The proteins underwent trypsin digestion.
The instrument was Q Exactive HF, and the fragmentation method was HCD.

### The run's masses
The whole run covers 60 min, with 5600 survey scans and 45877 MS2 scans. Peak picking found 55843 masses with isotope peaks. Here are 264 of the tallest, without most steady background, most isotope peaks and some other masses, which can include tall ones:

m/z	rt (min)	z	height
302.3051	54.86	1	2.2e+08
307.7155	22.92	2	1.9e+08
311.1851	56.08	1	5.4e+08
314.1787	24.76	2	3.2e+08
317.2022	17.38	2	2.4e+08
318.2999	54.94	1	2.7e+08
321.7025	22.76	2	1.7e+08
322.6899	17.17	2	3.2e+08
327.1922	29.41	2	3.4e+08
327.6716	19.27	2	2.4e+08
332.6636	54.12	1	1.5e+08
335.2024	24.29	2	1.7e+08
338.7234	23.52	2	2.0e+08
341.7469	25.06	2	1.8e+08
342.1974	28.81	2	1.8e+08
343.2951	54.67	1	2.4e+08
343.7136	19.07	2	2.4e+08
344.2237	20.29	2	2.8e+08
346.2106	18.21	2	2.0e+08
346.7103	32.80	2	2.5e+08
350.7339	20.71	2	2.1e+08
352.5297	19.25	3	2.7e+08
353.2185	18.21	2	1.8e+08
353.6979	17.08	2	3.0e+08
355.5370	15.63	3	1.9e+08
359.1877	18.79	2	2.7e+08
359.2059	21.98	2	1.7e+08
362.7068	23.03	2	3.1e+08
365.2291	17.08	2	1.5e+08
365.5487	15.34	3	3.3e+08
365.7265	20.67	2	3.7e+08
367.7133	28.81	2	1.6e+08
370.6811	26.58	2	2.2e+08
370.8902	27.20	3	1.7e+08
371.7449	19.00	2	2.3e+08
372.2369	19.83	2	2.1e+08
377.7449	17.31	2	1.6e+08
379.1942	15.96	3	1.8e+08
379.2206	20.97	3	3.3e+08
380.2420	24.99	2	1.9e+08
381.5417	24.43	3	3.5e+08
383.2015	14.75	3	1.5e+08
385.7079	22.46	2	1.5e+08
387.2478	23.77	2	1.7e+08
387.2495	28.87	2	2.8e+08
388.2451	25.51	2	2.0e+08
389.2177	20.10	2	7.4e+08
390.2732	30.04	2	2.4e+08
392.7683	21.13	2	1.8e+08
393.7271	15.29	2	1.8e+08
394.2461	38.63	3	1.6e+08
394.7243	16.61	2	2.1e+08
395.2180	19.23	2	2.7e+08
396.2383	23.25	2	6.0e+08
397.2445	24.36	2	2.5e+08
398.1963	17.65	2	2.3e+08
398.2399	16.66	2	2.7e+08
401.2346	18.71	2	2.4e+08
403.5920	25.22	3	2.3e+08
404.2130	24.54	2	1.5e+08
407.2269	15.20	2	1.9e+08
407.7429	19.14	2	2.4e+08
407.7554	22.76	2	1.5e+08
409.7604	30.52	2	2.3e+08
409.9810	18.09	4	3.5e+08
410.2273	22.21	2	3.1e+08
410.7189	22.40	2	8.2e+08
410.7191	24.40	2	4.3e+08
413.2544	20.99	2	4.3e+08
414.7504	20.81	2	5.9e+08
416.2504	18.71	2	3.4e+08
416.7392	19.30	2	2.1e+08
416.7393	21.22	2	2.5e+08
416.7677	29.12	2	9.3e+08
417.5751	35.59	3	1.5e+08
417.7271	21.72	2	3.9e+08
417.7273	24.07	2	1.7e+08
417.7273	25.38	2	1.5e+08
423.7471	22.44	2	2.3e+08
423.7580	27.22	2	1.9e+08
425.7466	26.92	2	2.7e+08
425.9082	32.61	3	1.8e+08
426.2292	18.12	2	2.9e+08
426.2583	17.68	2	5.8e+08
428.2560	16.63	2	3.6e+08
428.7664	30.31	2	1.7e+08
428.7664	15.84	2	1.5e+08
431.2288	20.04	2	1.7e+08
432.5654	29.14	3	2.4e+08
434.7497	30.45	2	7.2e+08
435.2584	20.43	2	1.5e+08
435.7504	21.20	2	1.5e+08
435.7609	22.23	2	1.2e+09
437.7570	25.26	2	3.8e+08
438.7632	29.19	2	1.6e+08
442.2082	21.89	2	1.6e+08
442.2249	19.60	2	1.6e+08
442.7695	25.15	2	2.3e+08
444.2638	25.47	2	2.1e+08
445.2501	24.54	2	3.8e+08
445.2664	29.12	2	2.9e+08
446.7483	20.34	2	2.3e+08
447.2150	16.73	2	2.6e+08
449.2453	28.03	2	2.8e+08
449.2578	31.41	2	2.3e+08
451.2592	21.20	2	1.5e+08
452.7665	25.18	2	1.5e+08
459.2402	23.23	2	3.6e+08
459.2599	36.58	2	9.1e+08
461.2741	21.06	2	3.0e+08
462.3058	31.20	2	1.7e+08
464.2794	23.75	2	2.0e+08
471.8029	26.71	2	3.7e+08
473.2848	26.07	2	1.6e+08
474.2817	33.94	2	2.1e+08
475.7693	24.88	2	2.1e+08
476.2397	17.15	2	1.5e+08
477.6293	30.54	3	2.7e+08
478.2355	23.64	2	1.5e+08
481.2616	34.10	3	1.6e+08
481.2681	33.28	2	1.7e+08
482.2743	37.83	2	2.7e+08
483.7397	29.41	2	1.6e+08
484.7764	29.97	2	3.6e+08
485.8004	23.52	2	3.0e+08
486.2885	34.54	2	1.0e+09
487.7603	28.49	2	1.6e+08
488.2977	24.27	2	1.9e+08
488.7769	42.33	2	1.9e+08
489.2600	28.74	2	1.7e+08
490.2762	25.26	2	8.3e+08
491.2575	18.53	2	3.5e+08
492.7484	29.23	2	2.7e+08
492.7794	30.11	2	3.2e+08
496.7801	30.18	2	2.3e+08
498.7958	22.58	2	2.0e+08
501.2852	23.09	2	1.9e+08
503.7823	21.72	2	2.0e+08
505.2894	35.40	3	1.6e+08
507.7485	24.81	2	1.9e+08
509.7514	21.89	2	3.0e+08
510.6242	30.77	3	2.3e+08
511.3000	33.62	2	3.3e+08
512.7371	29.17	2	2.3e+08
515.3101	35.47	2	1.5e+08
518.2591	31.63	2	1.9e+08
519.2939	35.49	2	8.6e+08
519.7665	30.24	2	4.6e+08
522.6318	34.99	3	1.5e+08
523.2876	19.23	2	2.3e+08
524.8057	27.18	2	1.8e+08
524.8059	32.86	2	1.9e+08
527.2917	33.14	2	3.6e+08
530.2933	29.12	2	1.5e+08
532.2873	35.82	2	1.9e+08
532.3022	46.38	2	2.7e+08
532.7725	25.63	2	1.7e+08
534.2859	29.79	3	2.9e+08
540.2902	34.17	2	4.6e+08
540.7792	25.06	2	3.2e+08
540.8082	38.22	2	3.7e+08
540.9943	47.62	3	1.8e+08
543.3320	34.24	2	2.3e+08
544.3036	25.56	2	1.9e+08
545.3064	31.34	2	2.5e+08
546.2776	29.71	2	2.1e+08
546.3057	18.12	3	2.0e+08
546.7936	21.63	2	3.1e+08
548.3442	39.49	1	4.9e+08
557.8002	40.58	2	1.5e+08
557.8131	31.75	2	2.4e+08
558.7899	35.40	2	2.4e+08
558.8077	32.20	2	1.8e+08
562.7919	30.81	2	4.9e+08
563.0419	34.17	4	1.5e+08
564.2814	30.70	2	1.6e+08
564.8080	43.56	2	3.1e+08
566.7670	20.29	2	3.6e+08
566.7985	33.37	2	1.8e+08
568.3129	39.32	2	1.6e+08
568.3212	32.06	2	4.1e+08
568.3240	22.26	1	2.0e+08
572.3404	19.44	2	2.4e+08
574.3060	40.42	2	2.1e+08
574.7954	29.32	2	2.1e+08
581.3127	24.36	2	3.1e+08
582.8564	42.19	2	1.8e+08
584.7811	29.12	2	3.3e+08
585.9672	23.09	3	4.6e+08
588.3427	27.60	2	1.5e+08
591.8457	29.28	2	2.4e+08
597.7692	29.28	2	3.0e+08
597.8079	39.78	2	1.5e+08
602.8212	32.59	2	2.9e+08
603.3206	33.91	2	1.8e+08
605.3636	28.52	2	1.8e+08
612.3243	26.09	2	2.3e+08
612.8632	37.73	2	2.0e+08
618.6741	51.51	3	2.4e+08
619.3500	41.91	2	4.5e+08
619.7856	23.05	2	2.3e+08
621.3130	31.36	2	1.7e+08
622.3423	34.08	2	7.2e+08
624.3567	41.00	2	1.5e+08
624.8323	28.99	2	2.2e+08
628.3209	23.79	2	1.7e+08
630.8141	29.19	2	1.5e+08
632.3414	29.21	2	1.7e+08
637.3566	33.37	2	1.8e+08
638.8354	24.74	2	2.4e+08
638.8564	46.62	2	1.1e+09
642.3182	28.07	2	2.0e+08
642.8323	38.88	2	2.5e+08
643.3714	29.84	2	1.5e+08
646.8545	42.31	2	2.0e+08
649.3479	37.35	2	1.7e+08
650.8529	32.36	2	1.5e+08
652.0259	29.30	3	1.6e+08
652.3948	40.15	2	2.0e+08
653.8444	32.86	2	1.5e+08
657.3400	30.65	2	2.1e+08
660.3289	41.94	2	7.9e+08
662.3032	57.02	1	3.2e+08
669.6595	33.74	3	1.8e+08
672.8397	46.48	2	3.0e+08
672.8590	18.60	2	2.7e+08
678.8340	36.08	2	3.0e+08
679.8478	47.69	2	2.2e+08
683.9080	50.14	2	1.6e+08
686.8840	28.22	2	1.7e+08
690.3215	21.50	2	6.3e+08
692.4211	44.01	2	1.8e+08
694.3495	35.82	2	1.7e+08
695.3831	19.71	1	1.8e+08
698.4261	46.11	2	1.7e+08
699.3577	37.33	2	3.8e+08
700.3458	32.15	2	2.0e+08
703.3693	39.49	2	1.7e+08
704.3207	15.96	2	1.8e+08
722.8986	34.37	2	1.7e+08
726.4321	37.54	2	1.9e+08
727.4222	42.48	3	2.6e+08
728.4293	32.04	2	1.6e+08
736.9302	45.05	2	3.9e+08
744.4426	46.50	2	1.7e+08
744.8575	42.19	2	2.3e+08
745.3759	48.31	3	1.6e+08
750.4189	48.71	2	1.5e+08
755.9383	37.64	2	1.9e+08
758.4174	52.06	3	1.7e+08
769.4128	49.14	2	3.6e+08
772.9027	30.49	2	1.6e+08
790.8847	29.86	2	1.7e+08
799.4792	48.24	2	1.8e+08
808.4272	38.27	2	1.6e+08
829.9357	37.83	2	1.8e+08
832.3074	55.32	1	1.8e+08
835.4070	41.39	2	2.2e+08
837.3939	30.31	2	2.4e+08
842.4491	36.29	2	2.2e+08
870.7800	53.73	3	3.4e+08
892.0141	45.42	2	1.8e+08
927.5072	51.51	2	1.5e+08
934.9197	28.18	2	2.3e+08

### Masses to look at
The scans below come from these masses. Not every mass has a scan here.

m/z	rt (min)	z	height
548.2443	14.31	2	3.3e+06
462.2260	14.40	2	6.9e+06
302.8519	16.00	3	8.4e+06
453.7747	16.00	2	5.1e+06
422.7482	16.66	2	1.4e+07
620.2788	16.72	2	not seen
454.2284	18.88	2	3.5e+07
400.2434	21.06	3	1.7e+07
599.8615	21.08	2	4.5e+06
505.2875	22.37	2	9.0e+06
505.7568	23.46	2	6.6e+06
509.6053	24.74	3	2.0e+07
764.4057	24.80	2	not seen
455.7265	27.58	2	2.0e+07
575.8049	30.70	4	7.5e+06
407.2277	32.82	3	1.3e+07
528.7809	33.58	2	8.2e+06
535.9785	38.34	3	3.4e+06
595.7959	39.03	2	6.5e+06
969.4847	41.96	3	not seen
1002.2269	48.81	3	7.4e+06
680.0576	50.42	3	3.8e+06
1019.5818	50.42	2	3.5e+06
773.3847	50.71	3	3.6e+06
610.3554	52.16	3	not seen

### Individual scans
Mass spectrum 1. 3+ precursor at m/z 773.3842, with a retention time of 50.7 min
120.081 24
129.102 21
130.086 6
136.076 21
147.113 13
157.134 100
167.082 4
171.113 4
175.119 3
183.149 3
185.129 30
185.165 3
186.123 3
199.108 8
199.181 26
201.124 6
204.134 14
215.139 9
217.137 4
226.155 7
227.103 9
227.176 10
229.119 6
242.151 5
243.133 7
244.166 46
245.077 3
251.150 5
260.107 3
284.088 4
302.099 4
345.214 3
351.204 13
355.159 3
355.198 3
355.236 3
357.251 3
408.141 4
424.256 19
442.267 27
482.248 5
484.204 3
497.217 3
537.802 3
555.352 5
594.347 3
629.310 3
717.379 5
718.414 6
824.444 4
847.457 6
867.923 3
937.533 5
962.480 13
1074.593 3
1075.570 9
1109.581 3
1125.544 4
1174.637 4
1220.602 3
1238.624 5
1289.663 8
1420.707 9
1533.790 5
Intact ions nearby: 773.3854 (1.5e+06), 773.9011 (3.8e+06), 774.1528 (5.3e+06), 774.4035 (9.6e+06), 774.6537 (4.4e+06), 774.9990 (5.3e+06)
Peak annotations:
- y1 +K, 147.113
- y2 +G, 204.134
- y3 +F, 351.204
- y4 +M, 482.248
- y5 +F, 629.310
- b2 +LL, 227.176
- b3 +Q, 355.236
- y1-H2O, 129.102
- y1-NH3, 130.086
- y2-H2O, 186.123
- a2, 199.181
- immonium F, 120.081
Candidate peptides:
1) LLQMLEEVDREAFNFMFGK isolated at M+1 (confidence 90%)

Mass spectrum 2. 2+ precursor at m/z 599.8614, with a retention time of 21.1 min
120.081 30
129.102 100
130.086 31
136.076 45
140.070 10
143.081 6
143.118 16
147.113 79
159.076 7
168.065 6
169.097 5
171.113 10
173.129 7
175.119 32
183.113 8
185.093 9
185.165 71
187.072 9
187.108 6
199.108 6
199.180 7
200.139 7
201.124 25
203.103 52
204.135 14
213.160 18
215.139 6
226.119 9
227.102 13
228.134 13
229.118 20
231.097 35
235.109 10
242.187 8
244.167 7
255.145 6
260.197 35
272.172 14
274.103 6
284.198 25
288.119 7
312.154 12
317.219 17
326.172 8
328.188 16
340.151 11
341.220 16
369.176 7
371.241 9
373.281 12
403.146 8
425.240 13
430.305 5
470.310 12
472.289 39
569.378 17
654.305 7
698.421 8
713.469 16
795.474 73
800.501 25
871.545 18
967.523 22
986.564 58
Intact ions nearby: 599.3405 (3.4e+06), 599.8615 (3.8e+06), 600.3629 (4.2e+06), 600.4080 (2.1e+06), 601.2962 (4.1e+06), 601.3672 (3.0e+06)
Peak annotations:
- y1 +R, 175.119
- y4 +PSI, 472.289
- y6 +LK, 713.469
- y7 +S, 800.501
- y8 +A, 871.545
- y9 +D, 986.564
- b2 +VI, 213.160
- b3 +D, 328.188
- a2, 185.165
- internal-DAS, 274.103
Candidate peptides:
1) VIDASLKPSIR (confidence 99%)

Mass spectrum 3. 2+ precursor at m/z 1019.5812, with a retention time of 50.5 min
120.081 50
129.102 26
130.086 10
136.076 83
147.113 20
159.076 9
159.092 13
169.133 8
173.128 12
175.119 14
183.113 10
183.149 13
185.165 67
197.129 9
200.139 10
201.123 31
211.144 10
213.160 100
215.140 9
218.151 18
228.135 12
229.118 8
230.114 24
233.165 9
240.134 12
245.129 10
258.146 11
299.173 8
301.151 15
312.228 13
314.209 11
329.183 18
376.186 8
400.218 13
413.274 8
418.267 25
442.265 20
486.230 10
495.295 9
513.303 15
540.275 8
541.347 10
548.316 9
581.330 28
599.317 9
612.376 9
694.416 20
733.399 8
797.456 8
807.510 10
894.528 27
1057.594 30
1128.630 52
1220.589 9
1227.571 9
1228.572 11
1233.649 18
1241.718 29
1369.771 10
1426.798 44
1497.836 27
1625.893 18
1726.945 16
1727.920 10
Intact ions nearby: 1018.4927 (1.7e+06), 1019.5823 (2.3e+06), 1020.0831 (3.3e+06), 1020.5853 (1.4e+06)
Peak annotations:
- y1 +K, 147.113
- y2 +A, 218.151
- y4 +SI, 418.267
- y5 +Y, 581.330
- y6 +L, 694.416
- y8 +SL, 894.528
- y9 +Y, 1057.594
- y10 +A, 1128.630
- y11 +I, 1241.718
- y12 +Q, 1369.771
- y13 +G, 1426.798
- y14 +A, 1497.836
- y16 +GA, 1625.893
- y17 +T, 1726.945
- b2 +VL, 213.160
- b3 +V, 312.228
- b4 +T, 413.274
- b7 +GAA, 612.376
- b9 +GQ, 797.456
- y1-H2O, 129.102
- y1-NH3, 130.086
- y2-H2O, 200.139
- y2-NH3, 201.123
- y3-NH3, 314.209
- a2, 185.165
- internal-TG, 159.076
- internal-TGA, 230.114
- internal-VTG-H2O, 240.134
- internal-VTG, 258.146
- internal-GQI, 299.173
- internal-TGAA, 301.151
- internal-VTGA, 329.183
- immonium Y, 136.076
Candidate peptides:
1) VLVTGAAGQIAYSLLYSIAK (confidence 99%)

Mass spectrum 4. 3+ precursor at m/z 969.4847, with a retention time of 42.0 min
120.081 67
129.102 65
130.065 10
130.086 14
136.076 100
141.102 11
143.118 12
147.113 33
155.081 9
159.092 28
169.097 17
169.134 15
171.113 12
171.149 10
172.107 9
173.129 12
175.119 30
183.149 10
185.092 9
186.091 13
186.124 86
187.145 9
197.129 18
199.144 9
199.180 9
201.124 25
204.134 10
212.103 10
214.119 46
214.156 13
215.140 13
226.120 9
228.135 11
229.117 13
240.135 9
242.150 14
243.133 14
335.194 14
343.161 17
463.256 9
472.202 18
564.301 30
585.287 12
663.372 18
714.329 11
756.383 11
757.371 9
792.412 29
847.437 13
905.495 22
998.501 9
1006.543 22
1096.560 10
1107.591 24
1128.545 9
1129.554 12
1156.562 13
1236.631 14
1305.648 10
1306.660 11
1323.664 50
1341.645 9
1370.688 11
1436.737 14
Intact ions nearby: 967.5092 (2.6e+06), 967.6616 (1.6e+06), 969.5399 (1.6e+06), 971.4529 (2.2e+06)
Peak annotations:
- y1 +K, 147.113
- y3 +ST, 335.194
- y4 +Q, 463.256
- y5 +T, 564.301
- y6 +V, 663.372
- y7 +E, 792.412
- y8 +L, 905.495
- y9 +T, 1006.543
- y10 +T, 1107.591
- y11 +E, 1236.631
- y12 +S, 1323.664
- y13 +I, 1436.737
- y19++, 1096.560
- b2 +NV, 214.119
- b3 +E, 343.161
- b4 +E, 472.202
- b5 +L, 585.287
- b6 +E, 714.329
- b9 +KQW, 1156.562
- b11 +GQ, 1341.645
- y1-H2O, 129.102
- y1-NH3, 130.086
- y3-H2O++, 159.092
- y12-H2O, 1305.648
- a2, 186.124
- internal-IS-CO, 173.129
- internal-TL-CO, 187.145
- internal-TL-H2O, 197.129
- internal-IS, 201.124
- internal-QI-CO, 214.156
- internal-TL, 215.140
- internal-VE, 229.117
- internal-QI, 242.150
- internal-EL, 243.133
- y12-H2O 13C, 1306.660
Candidate peptides:
1) NVEELEKQWGQQISETTLEVTQSTK isolated at M+1 (confidence 99%)

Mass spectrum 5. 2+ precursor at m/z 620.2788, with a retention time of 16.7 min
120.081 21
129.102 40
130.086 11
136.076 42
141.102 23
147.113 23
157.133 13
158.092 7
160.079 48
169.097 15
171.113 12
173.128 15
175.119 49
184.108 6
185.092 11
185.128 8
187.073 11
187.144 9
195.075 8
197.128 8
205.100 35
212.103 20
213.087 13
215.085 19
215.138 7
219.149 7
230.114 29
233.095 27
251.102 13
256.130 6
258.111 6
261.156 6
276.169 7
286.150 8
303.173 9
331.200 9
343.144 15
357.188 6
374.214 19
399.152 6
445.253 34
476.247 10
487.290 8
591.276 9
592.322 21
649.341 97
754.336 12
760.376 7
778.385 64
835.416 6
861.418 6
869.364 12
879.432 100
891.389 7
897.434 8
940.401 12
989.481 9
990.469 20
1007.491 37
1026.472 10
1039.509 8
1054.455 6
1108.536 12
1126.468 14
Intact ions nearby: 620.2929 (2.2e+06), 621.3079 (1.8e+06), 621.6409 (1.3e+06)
Peak annotations: no ion series assigned
Candidate peptides: unassigned
A peptide near this m/z would explain some peaks: MTQTEGFAAQR (2+), giving y1 175.119, b2 233.095, y3 374.214, y4 445.253, y5 592.322, y6 649.341, y7 778.385, y8 879.432, y9 1007.491, y10 1108.536

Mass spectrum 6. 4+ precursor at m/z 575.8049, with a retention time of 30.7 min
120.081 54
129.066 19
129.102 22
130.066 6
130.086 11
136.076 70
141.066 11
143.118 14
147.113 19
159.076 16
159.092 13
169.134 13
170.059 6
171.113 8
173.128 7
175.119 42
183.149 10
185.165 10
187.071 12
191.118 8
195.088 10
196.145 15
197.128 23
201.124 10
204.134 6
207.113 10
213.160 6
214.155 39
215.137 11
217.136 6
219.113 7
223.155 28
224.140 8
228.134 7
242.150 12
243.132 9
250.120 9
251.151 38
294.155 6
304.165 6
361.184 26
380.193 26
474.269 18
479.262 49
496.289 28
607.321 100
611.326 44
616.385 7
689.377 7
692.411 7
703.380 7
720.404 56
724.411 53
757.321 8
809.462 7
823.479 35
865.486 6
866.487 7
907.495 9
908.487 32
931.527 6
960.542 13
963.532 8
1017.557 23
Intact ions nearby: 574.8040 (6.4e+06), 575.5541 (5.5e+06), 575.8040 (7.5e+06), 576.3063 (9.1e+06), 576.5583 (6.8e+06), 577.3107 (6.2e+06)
Peak annotations:
- y1 +R, 175.119
- y2 +E, 304.165
- y3 +G, 361.184
- y4 +L, 474.269
- y5 +H, 611.326
- y6 +I, 724.411
- y7 +V, 823.479
- y8 +H, 960.542
- y9 +G, 1017.557
- b2 +HI, 251.151
- b3 +E, 380.193
- b4 +V, 479.262
- b5 +Q, 607.321
- b6 +I, 720.404
- b6-NH3, 703.380
- a2, 223.155
- a6, 692.411
- internal-VA-CO, 143.118
- internal-AD-CO, 159.076
- internal-VA, 171.113
- internal-IV-CO, 185.165
- internal-AD, 187.071
- internal-GH, 195.088
- internal-IV, 213.160
- internal-QI-CO, 214.155
- internal-VQ, 228.134
- internal-QI, 242.150
- internal-IE, 243.132
- internal-GHV, 294.155
- immonium Y, 136.076
Candidate peptides:
1) HIEVQIVADNYGHVIHLGER isolated at M+1 (confidence 99%)

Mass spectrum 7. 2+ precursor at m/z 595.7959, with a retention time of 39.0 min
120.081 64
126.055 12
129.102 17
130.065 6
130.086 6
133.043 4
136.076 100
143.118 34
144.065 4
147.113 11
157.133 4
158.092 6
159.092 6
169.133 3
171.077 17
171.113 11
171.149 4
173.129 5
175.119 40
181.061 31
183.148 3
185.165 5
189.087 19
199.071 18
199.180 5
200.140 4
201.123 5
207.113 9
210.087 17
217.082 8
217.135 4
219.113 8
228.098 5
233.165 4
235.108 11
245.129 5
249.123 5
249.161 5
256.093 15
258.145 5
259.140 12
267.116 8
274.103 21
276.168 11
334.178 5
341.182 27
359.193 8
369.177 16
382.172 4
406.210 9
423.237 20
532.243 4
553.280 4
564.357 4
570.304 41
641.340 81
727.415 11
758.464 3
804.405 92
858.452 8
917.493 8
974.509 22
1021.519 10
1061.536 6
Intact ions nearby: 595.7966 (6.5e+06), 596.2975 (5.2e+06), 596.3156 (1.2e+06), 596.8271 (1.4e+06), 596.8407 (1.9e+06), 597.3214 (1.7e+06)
Peak annotations:
- y1 +R, 175.119
- y2 +T, 276.168
- y3 +F, 423.237
- y4 +F, 570.304
- y5 +A, 641.340
- y6 +Y, 804.405
- y7 +L, 917.493
- y8 +G, 974.509
- y9 +S, 1061.536
- b2 +ES, 217.082
- b3 +G, 274.103
- y1-NH3, 158.092
- y2-NH3, 259.140
- y3-NH3, 406.210
- y4-NH3, 553.280
- b2-H2O, 199.071
- b3-H2O, 256.093
- b4-H2O, 369.177
- b5-H2O, 532.243
- a2, 189.087
- internal-GL-CO, 143.118
- internal-GL, 171.113
- internal-YA-CO, 207.113
- internal-AF, 219.113
- internal-YA, 235.108
- internal-FT, 249.123
- internal-SGL, 258.145
- internal-GLY, 334.178
- immonium F, 120.081
- immonium Y, 136.076
Candidate peptides:
1) ESGLYAFFTR (confidence 99%)

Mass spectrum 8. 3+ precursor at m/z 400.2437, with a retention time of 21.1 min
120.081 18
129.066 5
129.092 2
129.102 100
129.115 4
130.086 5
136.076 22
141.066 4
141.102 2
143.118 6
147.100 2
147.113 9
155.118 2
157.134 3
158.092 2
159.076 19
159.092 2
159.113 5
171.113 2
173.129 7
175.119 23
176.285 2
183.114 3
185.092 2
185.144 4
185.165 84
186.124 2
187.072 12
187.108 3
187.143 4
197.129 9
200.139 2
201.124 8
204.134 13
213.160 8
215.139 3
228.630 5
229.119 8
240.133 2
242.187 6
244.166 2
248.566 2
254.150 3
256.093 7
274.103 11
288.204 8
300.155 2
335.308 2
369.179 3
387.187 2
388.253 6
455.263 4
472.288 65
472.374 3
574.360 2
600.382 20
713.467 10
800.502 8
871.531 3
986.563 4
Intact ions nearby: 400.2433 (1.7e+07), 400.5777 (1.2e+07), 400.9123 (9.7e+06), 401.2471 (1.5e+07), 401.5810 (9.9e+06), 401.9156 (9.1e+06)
The same neutral mass as scan 2, at another charge and at about the same time. Recurring here: scan 2's b2, y1, y4, y6, y7, y8 and y9.
Peak annotations:
- y1 +R, 175.119
- y2 +I, 288.204
- y4 +PS, 472.288
- y5 +K, 600.382
- y6 +L, 713.467
- y7 +S, 800.502
- y8 +A, 871.531
- y9 +D, 986.563
- b2 +VI, 213.160
- y1-NH3, 158.092
- y4-NH3, 455.263
- a2, 185.165
- internal-AS-H2O, 141.066
- internal-AS, 159.076
- internal-SL-CO, 173.129
- internal-SL-H2O, 183.114
- internal-PS, 185.092
- internal-DA, 187.072
- internal-SL, 201.124
- internal-ID, 229.119
- internal-LK, 242.187
- internal-DAS-H2O, 256.093
- internal-DAS, 274.103
- internal-IDA, 300.155
- internal-IDAS, 387.187
- immonium R, 129.115
Candidate peptides:
1) VIDASLKPSIR (confidence 99%)

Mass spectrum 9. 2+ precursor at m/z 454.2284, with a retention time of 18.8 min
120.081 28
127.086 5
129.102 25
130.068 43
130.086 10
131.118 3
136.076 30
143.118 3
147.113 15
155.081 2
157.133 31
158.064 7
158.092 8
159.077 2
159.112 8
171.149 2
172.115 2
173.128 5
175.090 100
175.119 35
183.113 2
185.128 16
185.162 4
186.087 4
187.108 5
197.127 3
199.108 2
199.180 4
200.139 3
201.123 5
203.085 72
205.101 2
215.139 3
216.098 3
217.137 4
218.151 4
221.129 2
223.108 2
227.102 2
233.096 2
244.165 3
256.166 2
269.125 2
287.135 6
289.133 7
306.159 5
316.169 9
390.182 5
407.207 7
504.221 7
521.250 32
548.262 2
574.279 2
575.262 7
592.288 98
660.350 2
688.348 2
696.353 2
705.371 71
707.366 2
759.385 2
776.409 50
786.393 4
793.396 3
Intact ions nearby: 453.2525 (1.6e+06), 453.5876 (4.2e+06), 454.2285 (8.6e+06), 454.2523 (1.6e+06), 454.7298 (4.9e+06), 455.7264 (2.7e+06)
Peak annotations:
- y1 +R, 175.119
- y2 +M, 306.159
- y3 +T, 407.207
- y4 +N, 521.250
- y5 +A, 592.288
- y6 +I, 705.371
- y7 +A, 776.409
- b2 +MA, 203.085
- b3 +I, 316.169
- y1-NH3, 158.092
- y2-NH3, 289.133
- y3-NH3, 390.182
- y4-NH3, 504.221
- y5-H2O, 574.279
- y5-NH3, 575.262
- y6-NH3, 688.348
- y7-NH3, 759.385
- a2, 175.090
- internal-AI-CO, 157.133
- internal-AI, 185.128
- internal-AN, 186.087
- internal-TM-CO, 205.101
- internal-NT, 216.098
- internal-TM, 233.096
- internal-AIA, 256.166
- internal-ANT-H2O, 269.125
- internal-ANT, 287.135
Candidate peptides:
1) MAIANTMR (confidence 99%)

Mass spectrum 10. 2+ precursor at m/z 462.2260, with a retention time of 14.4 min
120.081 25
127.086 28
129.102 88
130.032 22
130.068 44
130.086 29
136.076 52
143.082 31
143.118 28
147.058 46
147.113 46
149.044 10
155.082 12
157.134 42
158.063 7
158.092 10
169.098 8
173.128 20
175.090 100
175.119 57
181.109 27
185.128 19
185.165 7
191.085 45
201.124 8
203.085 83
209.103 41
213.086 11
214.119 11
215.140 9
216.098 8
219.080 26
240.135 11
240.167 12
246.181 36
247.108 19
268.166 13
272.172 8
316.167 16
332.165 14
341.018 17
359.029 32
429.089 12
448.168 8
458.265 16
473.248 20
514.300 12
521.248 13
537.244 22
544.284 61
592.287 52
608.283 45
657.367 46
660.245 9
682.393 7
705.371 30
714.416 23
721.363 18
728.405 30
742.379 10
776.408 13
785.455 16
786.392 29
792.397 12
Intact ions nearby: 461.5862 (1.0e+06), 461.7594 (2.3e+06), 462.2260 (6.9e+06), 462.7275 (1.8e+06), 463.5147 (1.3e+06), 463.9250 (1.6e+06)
Compared with scan 9, this peptide measures about 16.00 Da heavier. The peaks in common include that scan's y1, y4, y5, y6 and y7. Shifted by that mass: scan 9's b2 to 219.080, b3 to 332.165.
Peak annotations:
- y1 +R, 175.119
- y4 +NTM, 521.248
- y5 +A, 592.287
- y6 +I, 705.371
- y7 +A, 776.408
- b2 +M[Oxidation]A, 219.080
- b3 +I, 332.165
- y1-NH3, 158.092
- b2-CH4SO, 155.082
- b3-CH4SO, 268.166
- a2, 191.085
Candidate peptides:
1) M[Oxidation]AIANTMR (confidence 90%)
2) MAIANTM[Oxidation]R (confidence 10%)
The doubt is over which residue is modified.

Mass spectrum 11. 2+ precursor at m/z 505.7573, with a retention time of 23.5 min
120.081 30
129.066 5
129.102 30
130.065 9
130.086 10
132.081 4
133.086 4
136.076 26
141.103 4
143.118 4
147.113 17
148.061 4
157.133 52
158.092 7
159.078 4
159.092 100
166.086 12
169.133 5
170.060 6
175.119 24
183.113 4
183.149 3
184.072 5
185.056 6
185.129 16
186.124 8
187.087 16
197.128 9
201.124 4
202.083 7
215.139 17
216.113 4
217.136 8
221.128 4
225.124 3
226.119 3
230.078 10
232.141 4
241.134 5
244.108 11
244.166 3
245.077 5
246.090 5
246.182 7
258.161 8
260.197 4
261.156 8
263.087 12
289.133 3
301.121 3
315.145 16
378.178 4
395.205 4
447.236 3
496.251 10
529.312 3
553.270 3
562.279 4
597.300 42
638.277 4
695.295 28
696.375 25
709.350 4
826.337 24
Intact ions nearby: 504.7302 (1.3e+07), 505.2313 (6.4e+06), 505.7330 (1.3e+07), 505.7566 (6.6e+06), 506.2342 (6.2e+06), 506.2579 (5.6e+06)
Peak annotations:
- y1 +R, 175.119
- y2 +G, 232.141
- y3 +Y, 395.205
- y4 +T, 496.251
- y5 +T, 597.300
- y6 +V, 696.375
- b2 +AG, 129.066
- b3 +W, 315.145
- y1-NH3, 158.092
- y3-NH3, 378.178
- immonium Y, 136.076
- immonium W, 159.092
Candidate peptides:
1) AGWVTTYGR (confidence 99%)

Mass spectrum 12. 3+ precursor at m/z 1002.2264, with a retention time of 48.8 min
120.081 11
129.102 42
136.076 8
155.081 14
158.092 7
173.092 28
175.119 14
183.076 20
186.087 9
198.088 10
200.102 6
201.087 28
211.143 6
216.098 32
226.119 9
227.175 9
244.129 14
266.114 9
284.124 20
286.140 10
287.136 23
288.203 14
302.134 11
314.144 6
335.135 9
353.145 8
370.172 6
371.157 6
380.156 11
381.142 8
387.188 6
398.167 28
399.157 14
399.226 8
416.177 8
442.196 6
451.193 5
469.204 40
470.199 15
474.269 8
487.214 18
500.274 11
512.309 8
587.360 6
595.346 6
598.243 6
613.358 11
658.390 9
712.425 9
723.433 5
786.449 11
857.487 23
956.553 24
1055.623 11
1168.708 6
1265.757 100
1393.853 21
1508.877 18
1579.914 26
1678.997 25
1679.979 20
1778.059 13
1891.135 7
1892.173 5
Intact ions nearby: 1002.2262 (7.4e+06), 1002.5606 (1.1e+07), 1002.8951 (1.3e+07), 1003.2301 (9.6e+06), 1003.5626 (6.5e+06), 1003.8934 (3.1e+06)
Peak annotations:
- y1 +R, 175.119
- y2 +L, 288.203
- y4 +GE, 474.269
- y6 +AL, 658.390
- y7 +Q, 786.449
- y8 +A, 857.487
- y9 +V, 956.553
- y10 +V, 1055.623
- y11 +L, 1168.708
- y12 +P, 1265.757
- y13 +K, 1393.853
- y14 +D, 1508.877
- y15 +A, 1579.914
- y16 +V, 1678.997
- y17 +V, 1778.059
- y18 +L, 1891.135
- b2 +EA, 201.087
- b3 +T, 302.134
- b4 +N, 416.177
- b5 +A, 487.214
- y1-NH3, 158.092
- b2-H2O, 183.076
- b3-H2O, 284.124
- b4-H2O, 398.167
- b4-NH3, 399.157
- b5-H2O, 469.204
- b6-NH3, 598.243
- a2, 173.092
- internal-NA, 186.087
- internal-TN-H2O, 198.088
- internal-AQ, 200.102
- internal-PL, 211.143
- internal-TN, 216.098
- internal-LL, 227.175
- internal-DK, 244.129
- internal-GDL, 286.140
- internal-ATN, 287.136
- internal-NAQ, 314.144
- internal-TGDL, 387.188
- internal-GDLL, 399.226
Candidate peptides:
1) EATNAQTGDLLLVVADKPLVVAQALGELR (confidence 99%)

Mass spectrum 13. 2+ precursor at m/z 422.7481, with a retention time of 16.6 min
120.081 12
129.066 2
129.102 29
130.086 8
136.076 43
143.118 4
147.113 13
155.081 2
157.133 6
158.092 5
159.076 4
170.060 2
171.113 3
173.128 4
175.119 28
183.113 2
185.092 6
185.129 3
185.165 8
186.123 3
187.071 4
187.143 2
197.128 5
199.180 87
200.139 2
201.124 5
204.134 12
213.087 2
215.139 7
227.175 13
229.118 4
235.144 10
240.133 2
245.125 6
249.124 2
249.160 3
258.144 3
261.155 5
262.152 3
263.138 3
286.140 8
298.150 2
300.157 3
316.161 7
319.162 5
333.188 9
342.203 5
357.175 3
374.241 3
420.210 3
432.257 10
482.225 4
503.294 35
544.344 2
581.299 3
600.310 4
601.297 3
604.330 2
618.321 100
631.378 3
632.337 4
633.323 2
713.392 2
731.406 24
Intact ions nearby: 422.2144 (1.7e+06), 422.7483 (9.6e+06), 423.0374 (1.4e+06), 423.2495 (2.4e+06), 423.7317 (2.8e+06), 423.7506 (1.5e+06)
Peak annotations:
- y1 +R, 175.119
- y2 +S, 262.152
- y3 +A, 333.188
- y4 +V, 432.257
- y5 +A, 503.294
- y6 +D, 618.321
- y7 +I, 731.406
- b2 +II, 227.175
- b3 +D, 342.203
- y1-NH3, 158.092
- y2-NH3, 245.125
- y3-NH3, 316.161
- y6-H2O, 600.310
- y6-NH3, 601.297
- y7-H2O, 713.392
- a2, 199.180
- internal-AV-CO, 143.118
- internal-AS, 159.076
- internal-AV, 171.113
- internal-DA, 187.071
- internal-ID-CO, 201.124
- internal-ID, 229.118
- internal-VAS-H2O, 240.133
- internal-VAS, 258.144
- internal-DAV, 286.140
- internal-IDA, 300.157
- internal-DAVA, 357.175
Candidate peptides:
1) IIDAVASR (confidence 99%)

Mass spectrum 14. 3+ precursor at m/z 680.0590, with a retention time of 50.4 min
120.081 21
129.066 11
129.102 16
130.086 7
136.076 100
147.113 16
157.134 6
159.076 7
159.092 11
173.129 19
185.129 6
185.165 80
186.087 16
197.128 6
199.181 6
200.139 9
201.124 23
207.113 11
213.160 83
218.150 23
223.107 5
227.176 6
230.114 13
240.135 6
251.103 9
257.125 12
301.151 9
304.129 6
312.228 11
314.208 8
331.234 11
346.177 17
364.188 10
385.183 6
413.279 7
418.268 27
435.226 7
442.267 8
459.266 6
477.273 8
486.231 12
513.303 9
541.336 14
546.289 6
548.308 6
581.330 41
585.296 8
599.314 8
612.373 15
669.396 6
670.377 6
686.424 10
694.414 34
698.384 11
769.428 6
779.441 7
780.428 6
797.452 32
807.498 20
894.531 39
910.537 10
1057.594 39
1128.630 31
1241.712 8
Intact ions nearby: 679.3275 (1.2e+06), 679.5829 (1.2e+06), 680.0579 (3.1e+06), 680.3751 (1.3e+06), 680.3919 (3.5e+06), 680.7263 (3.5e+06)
Same neutral mass as scan 3, at another charge and at about the same time. The peaks in common include that scan's y2, y4, y5, y6, y8, y9, y10 and y11.
Peak annotations:
- y1 +K, 147.113
- y2 +A, 218.150
- y3 +I, 331.234
- y4 +S, 418.268
- y5 +Y, 581.330
- y6 +L, 694.414
- y7 +L, 807.498
- y8 +S, 894.531
- y9 +Y, 1057.594
- y10 +A, 1128.630
- y11 +I, 1241.712
- b2 +VL, 213.160
- b3 +V, 312.228
- b4 +T, 413.279
- b6 +GA, 541.336
- b7 +A, 612.373
- b8 +G, 669.396
- b9 +Q, 797.452
- b10 +I, 910.537
- y1-H2O, 129.102
- y1-NH3, 130.086
- y2-H2O, 200.139
- y2-NH3, 201.124
- y3-NH3, 314.208
- b9-H2O, 779.441
- b9-NH3, 780.428
- a2, 185.165
- internal-GA, 129.066
- internal-IA-CO, 157.134
- internal-TG, 159.076
- internal-IA, 185.129
- internal-GQ, 186.087
- internal-LL-CO, 199.181
- internal-YS-CO, 223.107
- internal-LL, 227.176
- internal-TGA, 230.114
- internal-YS, 251.103
- internal-AGQ, 257.125
- internal-TGAA, 301.151
- internal-YSL-H2O, 346.177
- internal-YSL, 364.188
- internal-IAYS, 435.226
- internal-YSLL, 477.273
- immonium Y, 136.076
Candidate peptides:
1) VLVTGAAGQIAYSLLYSIAK (confidence 99%)

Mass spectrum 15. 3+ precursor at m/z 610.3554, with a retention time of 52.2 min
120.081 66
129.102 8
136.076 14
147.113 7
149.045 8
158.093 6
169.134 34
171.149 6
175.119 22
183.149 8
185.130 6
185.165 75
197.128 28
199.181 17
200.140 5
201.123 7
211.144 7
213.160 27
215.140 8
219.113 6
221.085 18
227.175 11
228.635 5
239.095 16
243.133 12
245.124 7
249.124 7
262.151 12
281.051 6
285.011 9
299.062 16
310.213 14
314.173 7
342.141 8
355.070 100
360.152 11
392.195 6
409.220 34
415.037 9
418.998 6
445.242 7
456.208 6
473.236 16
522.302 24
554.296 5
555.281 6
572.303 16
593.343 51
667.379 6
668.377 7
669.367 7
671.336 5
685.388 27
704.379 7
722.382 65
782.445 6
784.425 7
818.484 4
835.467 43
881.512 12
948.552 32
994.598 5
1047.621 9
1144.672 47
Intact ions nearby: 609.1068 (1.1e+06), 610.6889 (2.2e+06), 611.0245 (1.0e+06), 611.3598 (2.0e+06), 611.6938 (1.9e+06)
Peak annotations:
- y1 +R, 175.119
- y2 +S, 262.151
- y3 +F, 409.220
- y4 +L, 522.302
- y5 +A, 593.343
- y6 +E, 722.382
- y7 +L, 835.467
- y8 +L, 948.552
- y9 +V, 1047.621
- y10 +P, 1144.672
- b2 +VI, 213.160
- b6, 572.303
- b7 +I, 685.388
- b8 +P, 782.445
- b9 +V, 881.512
- b10 +L, 994.598
- y1-NH3, 158.093
- y2-NH3, 245.124
- y3-NH3, 392.195
- y6-H2O, 704.379
- b6-H2O, 554.296
- b6-NH3, 555.281
- b7-H2O, 667.379
- a2, 185.165
- internal-PV-CO, 169.134
- internal-IP-CO, 183.149
- internal-AL, 185.130
- internal-PV, 197.128
- internal-LL-CO, 199.181
- internal-IS, 201.123
- internal-IP, 211.144
- internal-LE-CO, 215.140
- internal-LL, 227.175
- internal-LE, 243.133
- internal-IPV, 310.213
- internal-LEA, 314.173
- internal-SGTN, 360.152
- immonium F, 120.081
Candidate peptides:
1) VISGTNIPVLLEALFSR (confidence 99%)

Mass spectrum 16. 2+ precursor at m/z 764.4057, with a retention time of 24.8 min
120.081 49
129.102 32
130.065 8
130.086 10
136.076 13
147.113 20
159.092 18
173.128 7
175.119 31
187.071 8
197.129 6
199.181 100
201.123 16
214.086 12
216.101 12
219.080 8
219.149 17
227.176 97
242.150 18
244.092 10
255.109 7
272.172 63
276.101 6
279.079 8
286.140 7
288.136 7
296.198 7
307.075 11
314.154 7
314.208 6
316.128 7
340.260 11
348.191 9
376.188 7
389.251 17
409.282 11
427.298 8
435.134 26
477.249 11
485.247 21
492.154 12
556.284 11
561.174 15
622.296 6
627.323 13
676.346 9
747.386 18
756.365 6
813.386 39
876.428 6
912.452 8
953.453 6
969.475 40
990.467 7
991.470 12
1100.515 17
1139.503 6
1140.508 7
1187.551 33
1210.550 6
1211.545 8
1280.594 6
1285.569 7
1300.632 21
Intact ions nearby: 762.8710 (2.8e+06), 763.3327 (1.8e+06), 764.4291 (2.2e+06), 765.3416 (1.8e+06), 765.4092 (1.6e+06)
Peak annotations:
- y1 +K, 147.113
- y3 +NS, 348.191
- y4 +H, 485.247
- y5 +A, 556.284
- y6 +A, 627.323
- y7 +E, 756.365
- y8 +G, 813.386
- y9 +V, 912.452
- y10 +G, 969.475
- y11 +M, 1100.515
- y12 +S, 1187.551
- y13 +I, 1300.632
- b2 +II, 227.176
- b3 +I, 340.260
- y1-H2O, 129.102
- y1-NH3, 130.086
- b4-H2O, 409.282
- a2, 199.181
- internal-IS-CO, 173.128
- internal-GE, 187.071
- internal-IS, 201.123
- internal-SM, 219.080
- internal-SMG, 276.101
- internal-VGE, 286.140
- internal-MGV, 288.136
- internal-IIS-H2O, 296.198
- internal-IIS, 314.208
Candidate peptides:
1) IIISMGVGEAAHNSK isolated at M+1 (confidence 99%)

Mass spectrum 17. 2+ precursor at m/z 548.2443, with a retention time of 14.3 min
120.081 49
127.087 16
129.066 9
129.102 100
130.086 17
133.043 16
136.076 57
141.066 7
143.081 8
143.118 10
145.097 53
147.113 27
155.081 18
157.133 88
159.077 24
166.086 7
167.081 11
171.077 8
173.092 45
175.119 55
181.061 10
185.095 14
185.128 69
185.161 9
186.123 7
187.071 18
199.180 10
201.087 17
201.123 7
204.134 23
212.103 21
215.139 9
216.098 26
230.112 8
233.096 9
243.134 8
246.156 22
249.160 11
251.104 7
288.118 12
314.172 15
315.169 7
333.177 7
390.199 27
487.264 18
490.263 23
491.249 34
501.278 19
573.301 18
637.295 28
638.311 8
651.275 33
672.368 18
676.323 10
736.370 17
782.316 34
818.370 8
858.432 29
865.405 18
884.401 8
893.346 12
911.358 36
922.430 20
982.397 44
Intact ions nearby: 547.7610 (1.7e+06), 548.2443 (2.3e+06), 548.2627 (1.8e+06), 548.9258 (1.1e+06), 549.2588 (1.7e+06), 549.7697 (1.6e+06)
Peak annotations:
- y1 +K, 147.113
- y2 +G, 204.134
- y3 +E, 333.177
- y4 +G, 390.199
- y5 +T, 491.249
- y6 +C[Carbamidomethyl], 651.275
- y7 +M, 782.316
- y8 +E, 911.358
- y9 +A, 982.397
- b2 +IA, 185.128
- b3 +E, 314.172
- y1-H2O, 129.102
- y1-NH3, 130.086
- y2-H2O, 186.123
- y3-H2O, 315.169
- y8-H2O, 893.346
- a2, 157.133
- internal-TGE, 288.118
- immonium C(cam), 133.043
Candidate peptides:
1) IAEMC[Carbamidomethyl]TGEGK (confidence 99%)

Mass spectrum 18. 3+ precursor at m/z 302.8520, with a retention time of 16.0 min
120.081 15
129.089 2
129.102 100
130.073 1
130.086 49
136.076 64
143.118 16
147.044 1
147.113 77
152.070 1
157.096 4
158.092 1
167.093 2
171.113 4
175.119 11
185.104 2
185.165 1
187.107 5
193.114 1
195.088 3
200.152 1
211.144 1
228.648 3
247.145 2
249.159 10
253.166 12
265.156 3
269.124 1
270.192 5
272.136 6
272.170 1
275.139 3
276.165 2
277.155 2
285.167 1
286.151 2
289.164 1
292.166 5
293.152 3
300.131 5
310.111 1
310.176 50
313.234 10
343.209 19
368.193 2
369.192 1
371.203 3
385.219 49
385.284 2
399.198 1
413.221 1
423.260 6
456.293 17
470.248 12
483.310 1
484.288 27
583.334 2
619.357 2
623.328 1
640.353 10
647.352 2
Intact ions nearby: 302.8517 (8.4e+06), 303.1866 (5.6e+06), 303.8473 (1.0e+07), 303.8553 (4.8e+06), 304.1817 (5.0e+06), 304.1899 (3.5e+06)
Peak annotations:
- y1 +K, 147.113
- y2 +Y, 310.176
- y3 +I, 423.260
- y6+++ +RDV, 265.156
- b2 +IR, 270.192
- b3 +D, 385.219
- b3++, 193.114
- b4 +V, 484.288
- y1-H2O, 129.102
- y1-NH3, 130.086
- y2-H2O, 292.166
- y2-NH3, 293.152
- b2-NH3, 253.166
- b3-NH3, 368.193
- a4, 456.293
- internal-IY-CO, 249.159
- internal-RD, 272.136
- internal-IY, 277.155
- internal-RDV, 371.203
- immonium Y, 136.076
Candidate peptides:
1) IRDVIYK (confidence 99%)

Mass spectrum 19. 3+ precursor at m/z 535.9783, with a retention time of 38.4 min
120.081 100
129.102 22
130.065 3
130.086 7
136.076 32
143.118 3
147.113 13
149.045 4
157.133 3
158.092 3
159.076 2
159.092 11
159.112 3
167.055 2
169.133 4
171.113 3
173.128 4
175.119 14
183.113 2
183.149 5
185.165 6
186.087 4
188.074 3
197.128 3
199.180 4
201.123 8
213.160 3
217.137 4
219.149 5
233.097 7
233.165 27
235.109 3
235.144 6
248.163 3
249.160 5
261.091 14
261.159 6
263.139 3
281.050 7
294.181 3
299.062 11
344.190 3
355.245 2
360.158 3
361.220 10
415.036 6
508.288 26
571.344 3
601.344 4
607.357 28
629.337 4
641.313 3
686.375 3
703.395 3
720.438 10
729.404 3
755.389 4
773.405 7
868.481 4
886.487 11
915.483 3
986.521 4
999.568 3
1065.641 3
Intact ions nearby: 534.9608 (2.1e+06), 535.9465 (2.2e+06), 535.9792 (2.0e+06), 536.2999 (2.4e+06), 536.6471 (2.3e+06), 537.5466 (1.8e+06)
Peak annotations:
- y1 +R, 175.119
- y3 +SV, 361.220
- y4 +F, 508.288
- y5 +V, 607.357
- y6 +I, 720.438
- b5, 571.344
- b6 +D, 686.375
- b7 +S, 773.405
- b8 +L, 886.487
- b9 +I, 999.568
- y1-NH3, 158.092
- y3-NH3, 344.190
- b7-H2O, 755.389
- b8-H2O, 868.481
- internal-TV-CO, 173.128
- internal-TV-H2O, 183.113
- internal-IV-CO, 185.165
- internal-TV, 201.123
- internal-IV, 213.160
- internal-FS, 235.109
- immonium F, 120.081
Candidate peptides:
1) KLTVEDSLIVFSVR (confidence 99%)

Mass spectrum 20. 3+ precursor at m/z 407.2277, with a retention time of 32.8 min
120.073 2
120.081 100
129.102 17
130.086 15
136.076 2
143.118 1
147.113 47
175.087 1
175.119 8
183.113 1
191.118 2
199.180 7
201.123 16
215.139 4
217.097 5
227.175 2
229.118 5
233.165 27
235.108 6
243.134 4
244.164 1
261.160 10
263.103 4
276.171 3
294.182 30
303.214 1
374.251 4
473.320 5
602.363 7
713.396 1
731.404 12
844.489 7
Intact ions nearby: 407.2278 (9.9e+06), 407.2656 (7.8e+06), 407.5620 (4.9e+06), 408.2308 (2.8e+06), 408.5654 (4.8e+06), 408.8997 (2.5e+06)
Peak annotations:
- y1 +R, 175.119
- y2 +K, 303.214
- y3 +A, 374.251
- y4 +V, 473.320
- y5 +E, 602.363
- y6 +E, 731.404
- y7 +L, 844.489
- b2 +FD, 263.103
- y6-H2O, 713.396
- a2, 235.108
- internal-IL-CO, 199.180
- internal-DI-CO, 201.123
- internal-LE-CO, 215.139
- internal-IL, 227.175
- internal-DI, 229.118
- internal-LE, 243.134
- immonium F, 120.081
Candidate peptides:
1) FDILEEVAKR (confidence 99%)

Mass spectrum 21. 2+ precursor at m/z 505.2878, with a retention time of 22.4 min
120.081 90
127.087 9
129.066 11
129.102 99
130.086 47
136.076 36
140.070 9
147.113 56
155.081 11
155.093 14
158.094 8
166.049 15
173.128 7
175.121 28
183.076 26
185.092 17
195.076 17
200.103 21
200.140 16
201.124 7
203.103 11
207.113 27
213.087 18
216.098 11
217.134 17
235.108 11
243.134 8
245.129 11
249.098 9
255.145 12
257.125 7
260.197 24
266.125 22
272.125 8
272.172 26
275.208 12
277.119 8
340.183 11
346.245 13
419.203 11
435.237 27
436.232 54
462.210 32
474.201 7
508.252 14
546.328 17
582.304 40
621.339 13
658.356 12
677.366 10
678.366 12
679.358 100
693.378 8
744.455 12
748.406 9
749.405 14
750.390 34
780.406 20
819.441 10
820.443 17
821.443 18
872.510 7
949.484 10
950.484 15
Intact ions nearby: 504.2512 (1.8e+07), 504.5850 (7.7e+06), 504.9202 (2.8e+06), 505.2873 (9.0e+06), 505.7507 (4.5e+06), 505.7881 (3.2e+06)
Peak annotations:
- y1 +K, 147.113
- y2 +L, 260.197
- y6, 744.455
- y7 +Q, 872.510
- b2 +HQ, 266.125
- b4 +LE, 508.252
- b5 +L, 621.339
- y1-H2O, 129.102
- y1-NH3, 130.086
- b2-NH3, 249.098
Candidate peptides:
1) HQLELELK (confidence 99%)

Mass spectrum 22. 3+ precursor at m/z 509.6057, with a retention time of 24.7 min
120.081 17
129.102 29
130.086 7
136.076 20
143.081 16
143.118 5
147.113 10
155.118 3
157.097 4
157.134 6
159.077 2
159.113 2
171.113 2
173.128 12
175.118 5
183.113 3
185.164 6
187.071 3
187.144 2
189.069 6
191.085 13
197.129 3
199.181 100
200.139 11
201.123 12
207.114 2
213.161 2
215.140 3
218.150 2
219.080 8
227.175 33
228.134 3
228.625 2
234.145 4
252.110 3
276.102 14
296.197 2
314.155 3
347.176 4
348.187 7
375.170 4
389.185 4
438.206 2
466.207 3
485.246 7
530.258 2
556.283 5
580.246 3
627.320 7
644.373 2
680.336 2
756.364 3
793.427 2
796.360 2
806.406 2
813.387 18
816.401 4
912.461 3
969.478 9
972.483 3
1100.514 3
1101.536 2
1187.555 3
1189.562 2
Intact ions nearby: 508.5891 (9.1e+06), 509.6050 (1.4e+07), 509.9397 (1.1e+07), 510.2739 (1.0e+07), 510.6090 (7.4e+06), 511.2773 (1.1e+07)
Peak annotations:
- y1 +K, 147.113
- y2 +S, 234.145
- y3 +N, 348.187
- y4 +H, 485.246
- y5 +A, 556.283
- y6 +A, 627.320
- y7 +E, 756.364
- y8 +G, 813.387
- y9 +V, 912.461
- y10 +G, 969.478
- y11 +M, 1100.514
- y12 +S, 1187.555
- b2 +II, 227.175
- y1-H2O, 129.102
- y1-NH3, 130.086
- y8-NH3, 796.360
- a2, 199.181
- internal-AA, 143.081
- internal-GV, 157.097
- internal-GE-CO, 159.077
- internal-IS-CO, 173.128
- internal-IS-H2O, 183.113
- internal-GE, 187.071
- internal-MG, 189.069
- internal-SM-CO, 191.085
- internal-IS, 201.123
- internal-SM, 219.080
- internal-HN, 252.110
- internal-SMG, 276.102
- internal-SMGV, 375.170
- internal-ISMG, 389.185
Candidate peptides:
1) IIISMGVGEAAHNSK (confidence 99%)

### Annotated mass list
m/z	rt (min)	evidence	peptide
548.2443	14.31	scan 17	IAEMC[Carbamidomethyl]TGEGK
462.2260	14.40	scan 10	M[Oxidation]AIANTMR (site uncertain)
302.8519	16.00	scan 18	IRDVIYK
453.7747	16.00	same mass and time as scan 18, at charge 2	IRDVIYK
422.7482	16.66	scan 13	IIDAVASR
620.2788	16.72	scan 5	unassigned
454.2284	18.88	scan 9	MAIANTMR
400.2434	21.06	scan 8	VIDASLKPSIR
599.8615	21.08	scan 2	VIDASLKPSIR
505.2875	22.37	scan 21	HQLELELK
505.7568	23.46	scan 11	AGWVTTYGR
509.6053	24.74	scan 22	IIISMGVGEAAHNSK
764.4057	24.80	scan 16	IIISMGVGEAAHNSK isolated at M+1
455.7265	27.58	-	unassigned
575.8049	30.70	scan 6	HIEVQIVADNYGHVIHLGER isolated at M+1
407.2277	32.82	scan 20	FDILEEVAKR
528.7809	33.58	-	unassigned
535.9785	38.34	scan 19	KLTVEDSLIVFSVR
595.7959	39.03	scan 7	ESGLYAFFTR
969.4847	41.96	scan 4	NVEELEKQWGQQISETTLEVTQSTK isolated at M+1
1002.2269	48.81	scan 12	EATNAQTGDLLLVVADKPLVVAQALGELR
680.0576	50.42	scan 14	VLVTGAAGQIAYSLLYSIAK
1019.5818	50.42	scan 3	VLVTGAAGQIAYSLLYSIAK
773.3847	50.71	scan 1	LLQMLEEVDREAFNFMFGK isolated at M+1
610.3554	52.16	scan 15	VISGTNIPVLLEALFSR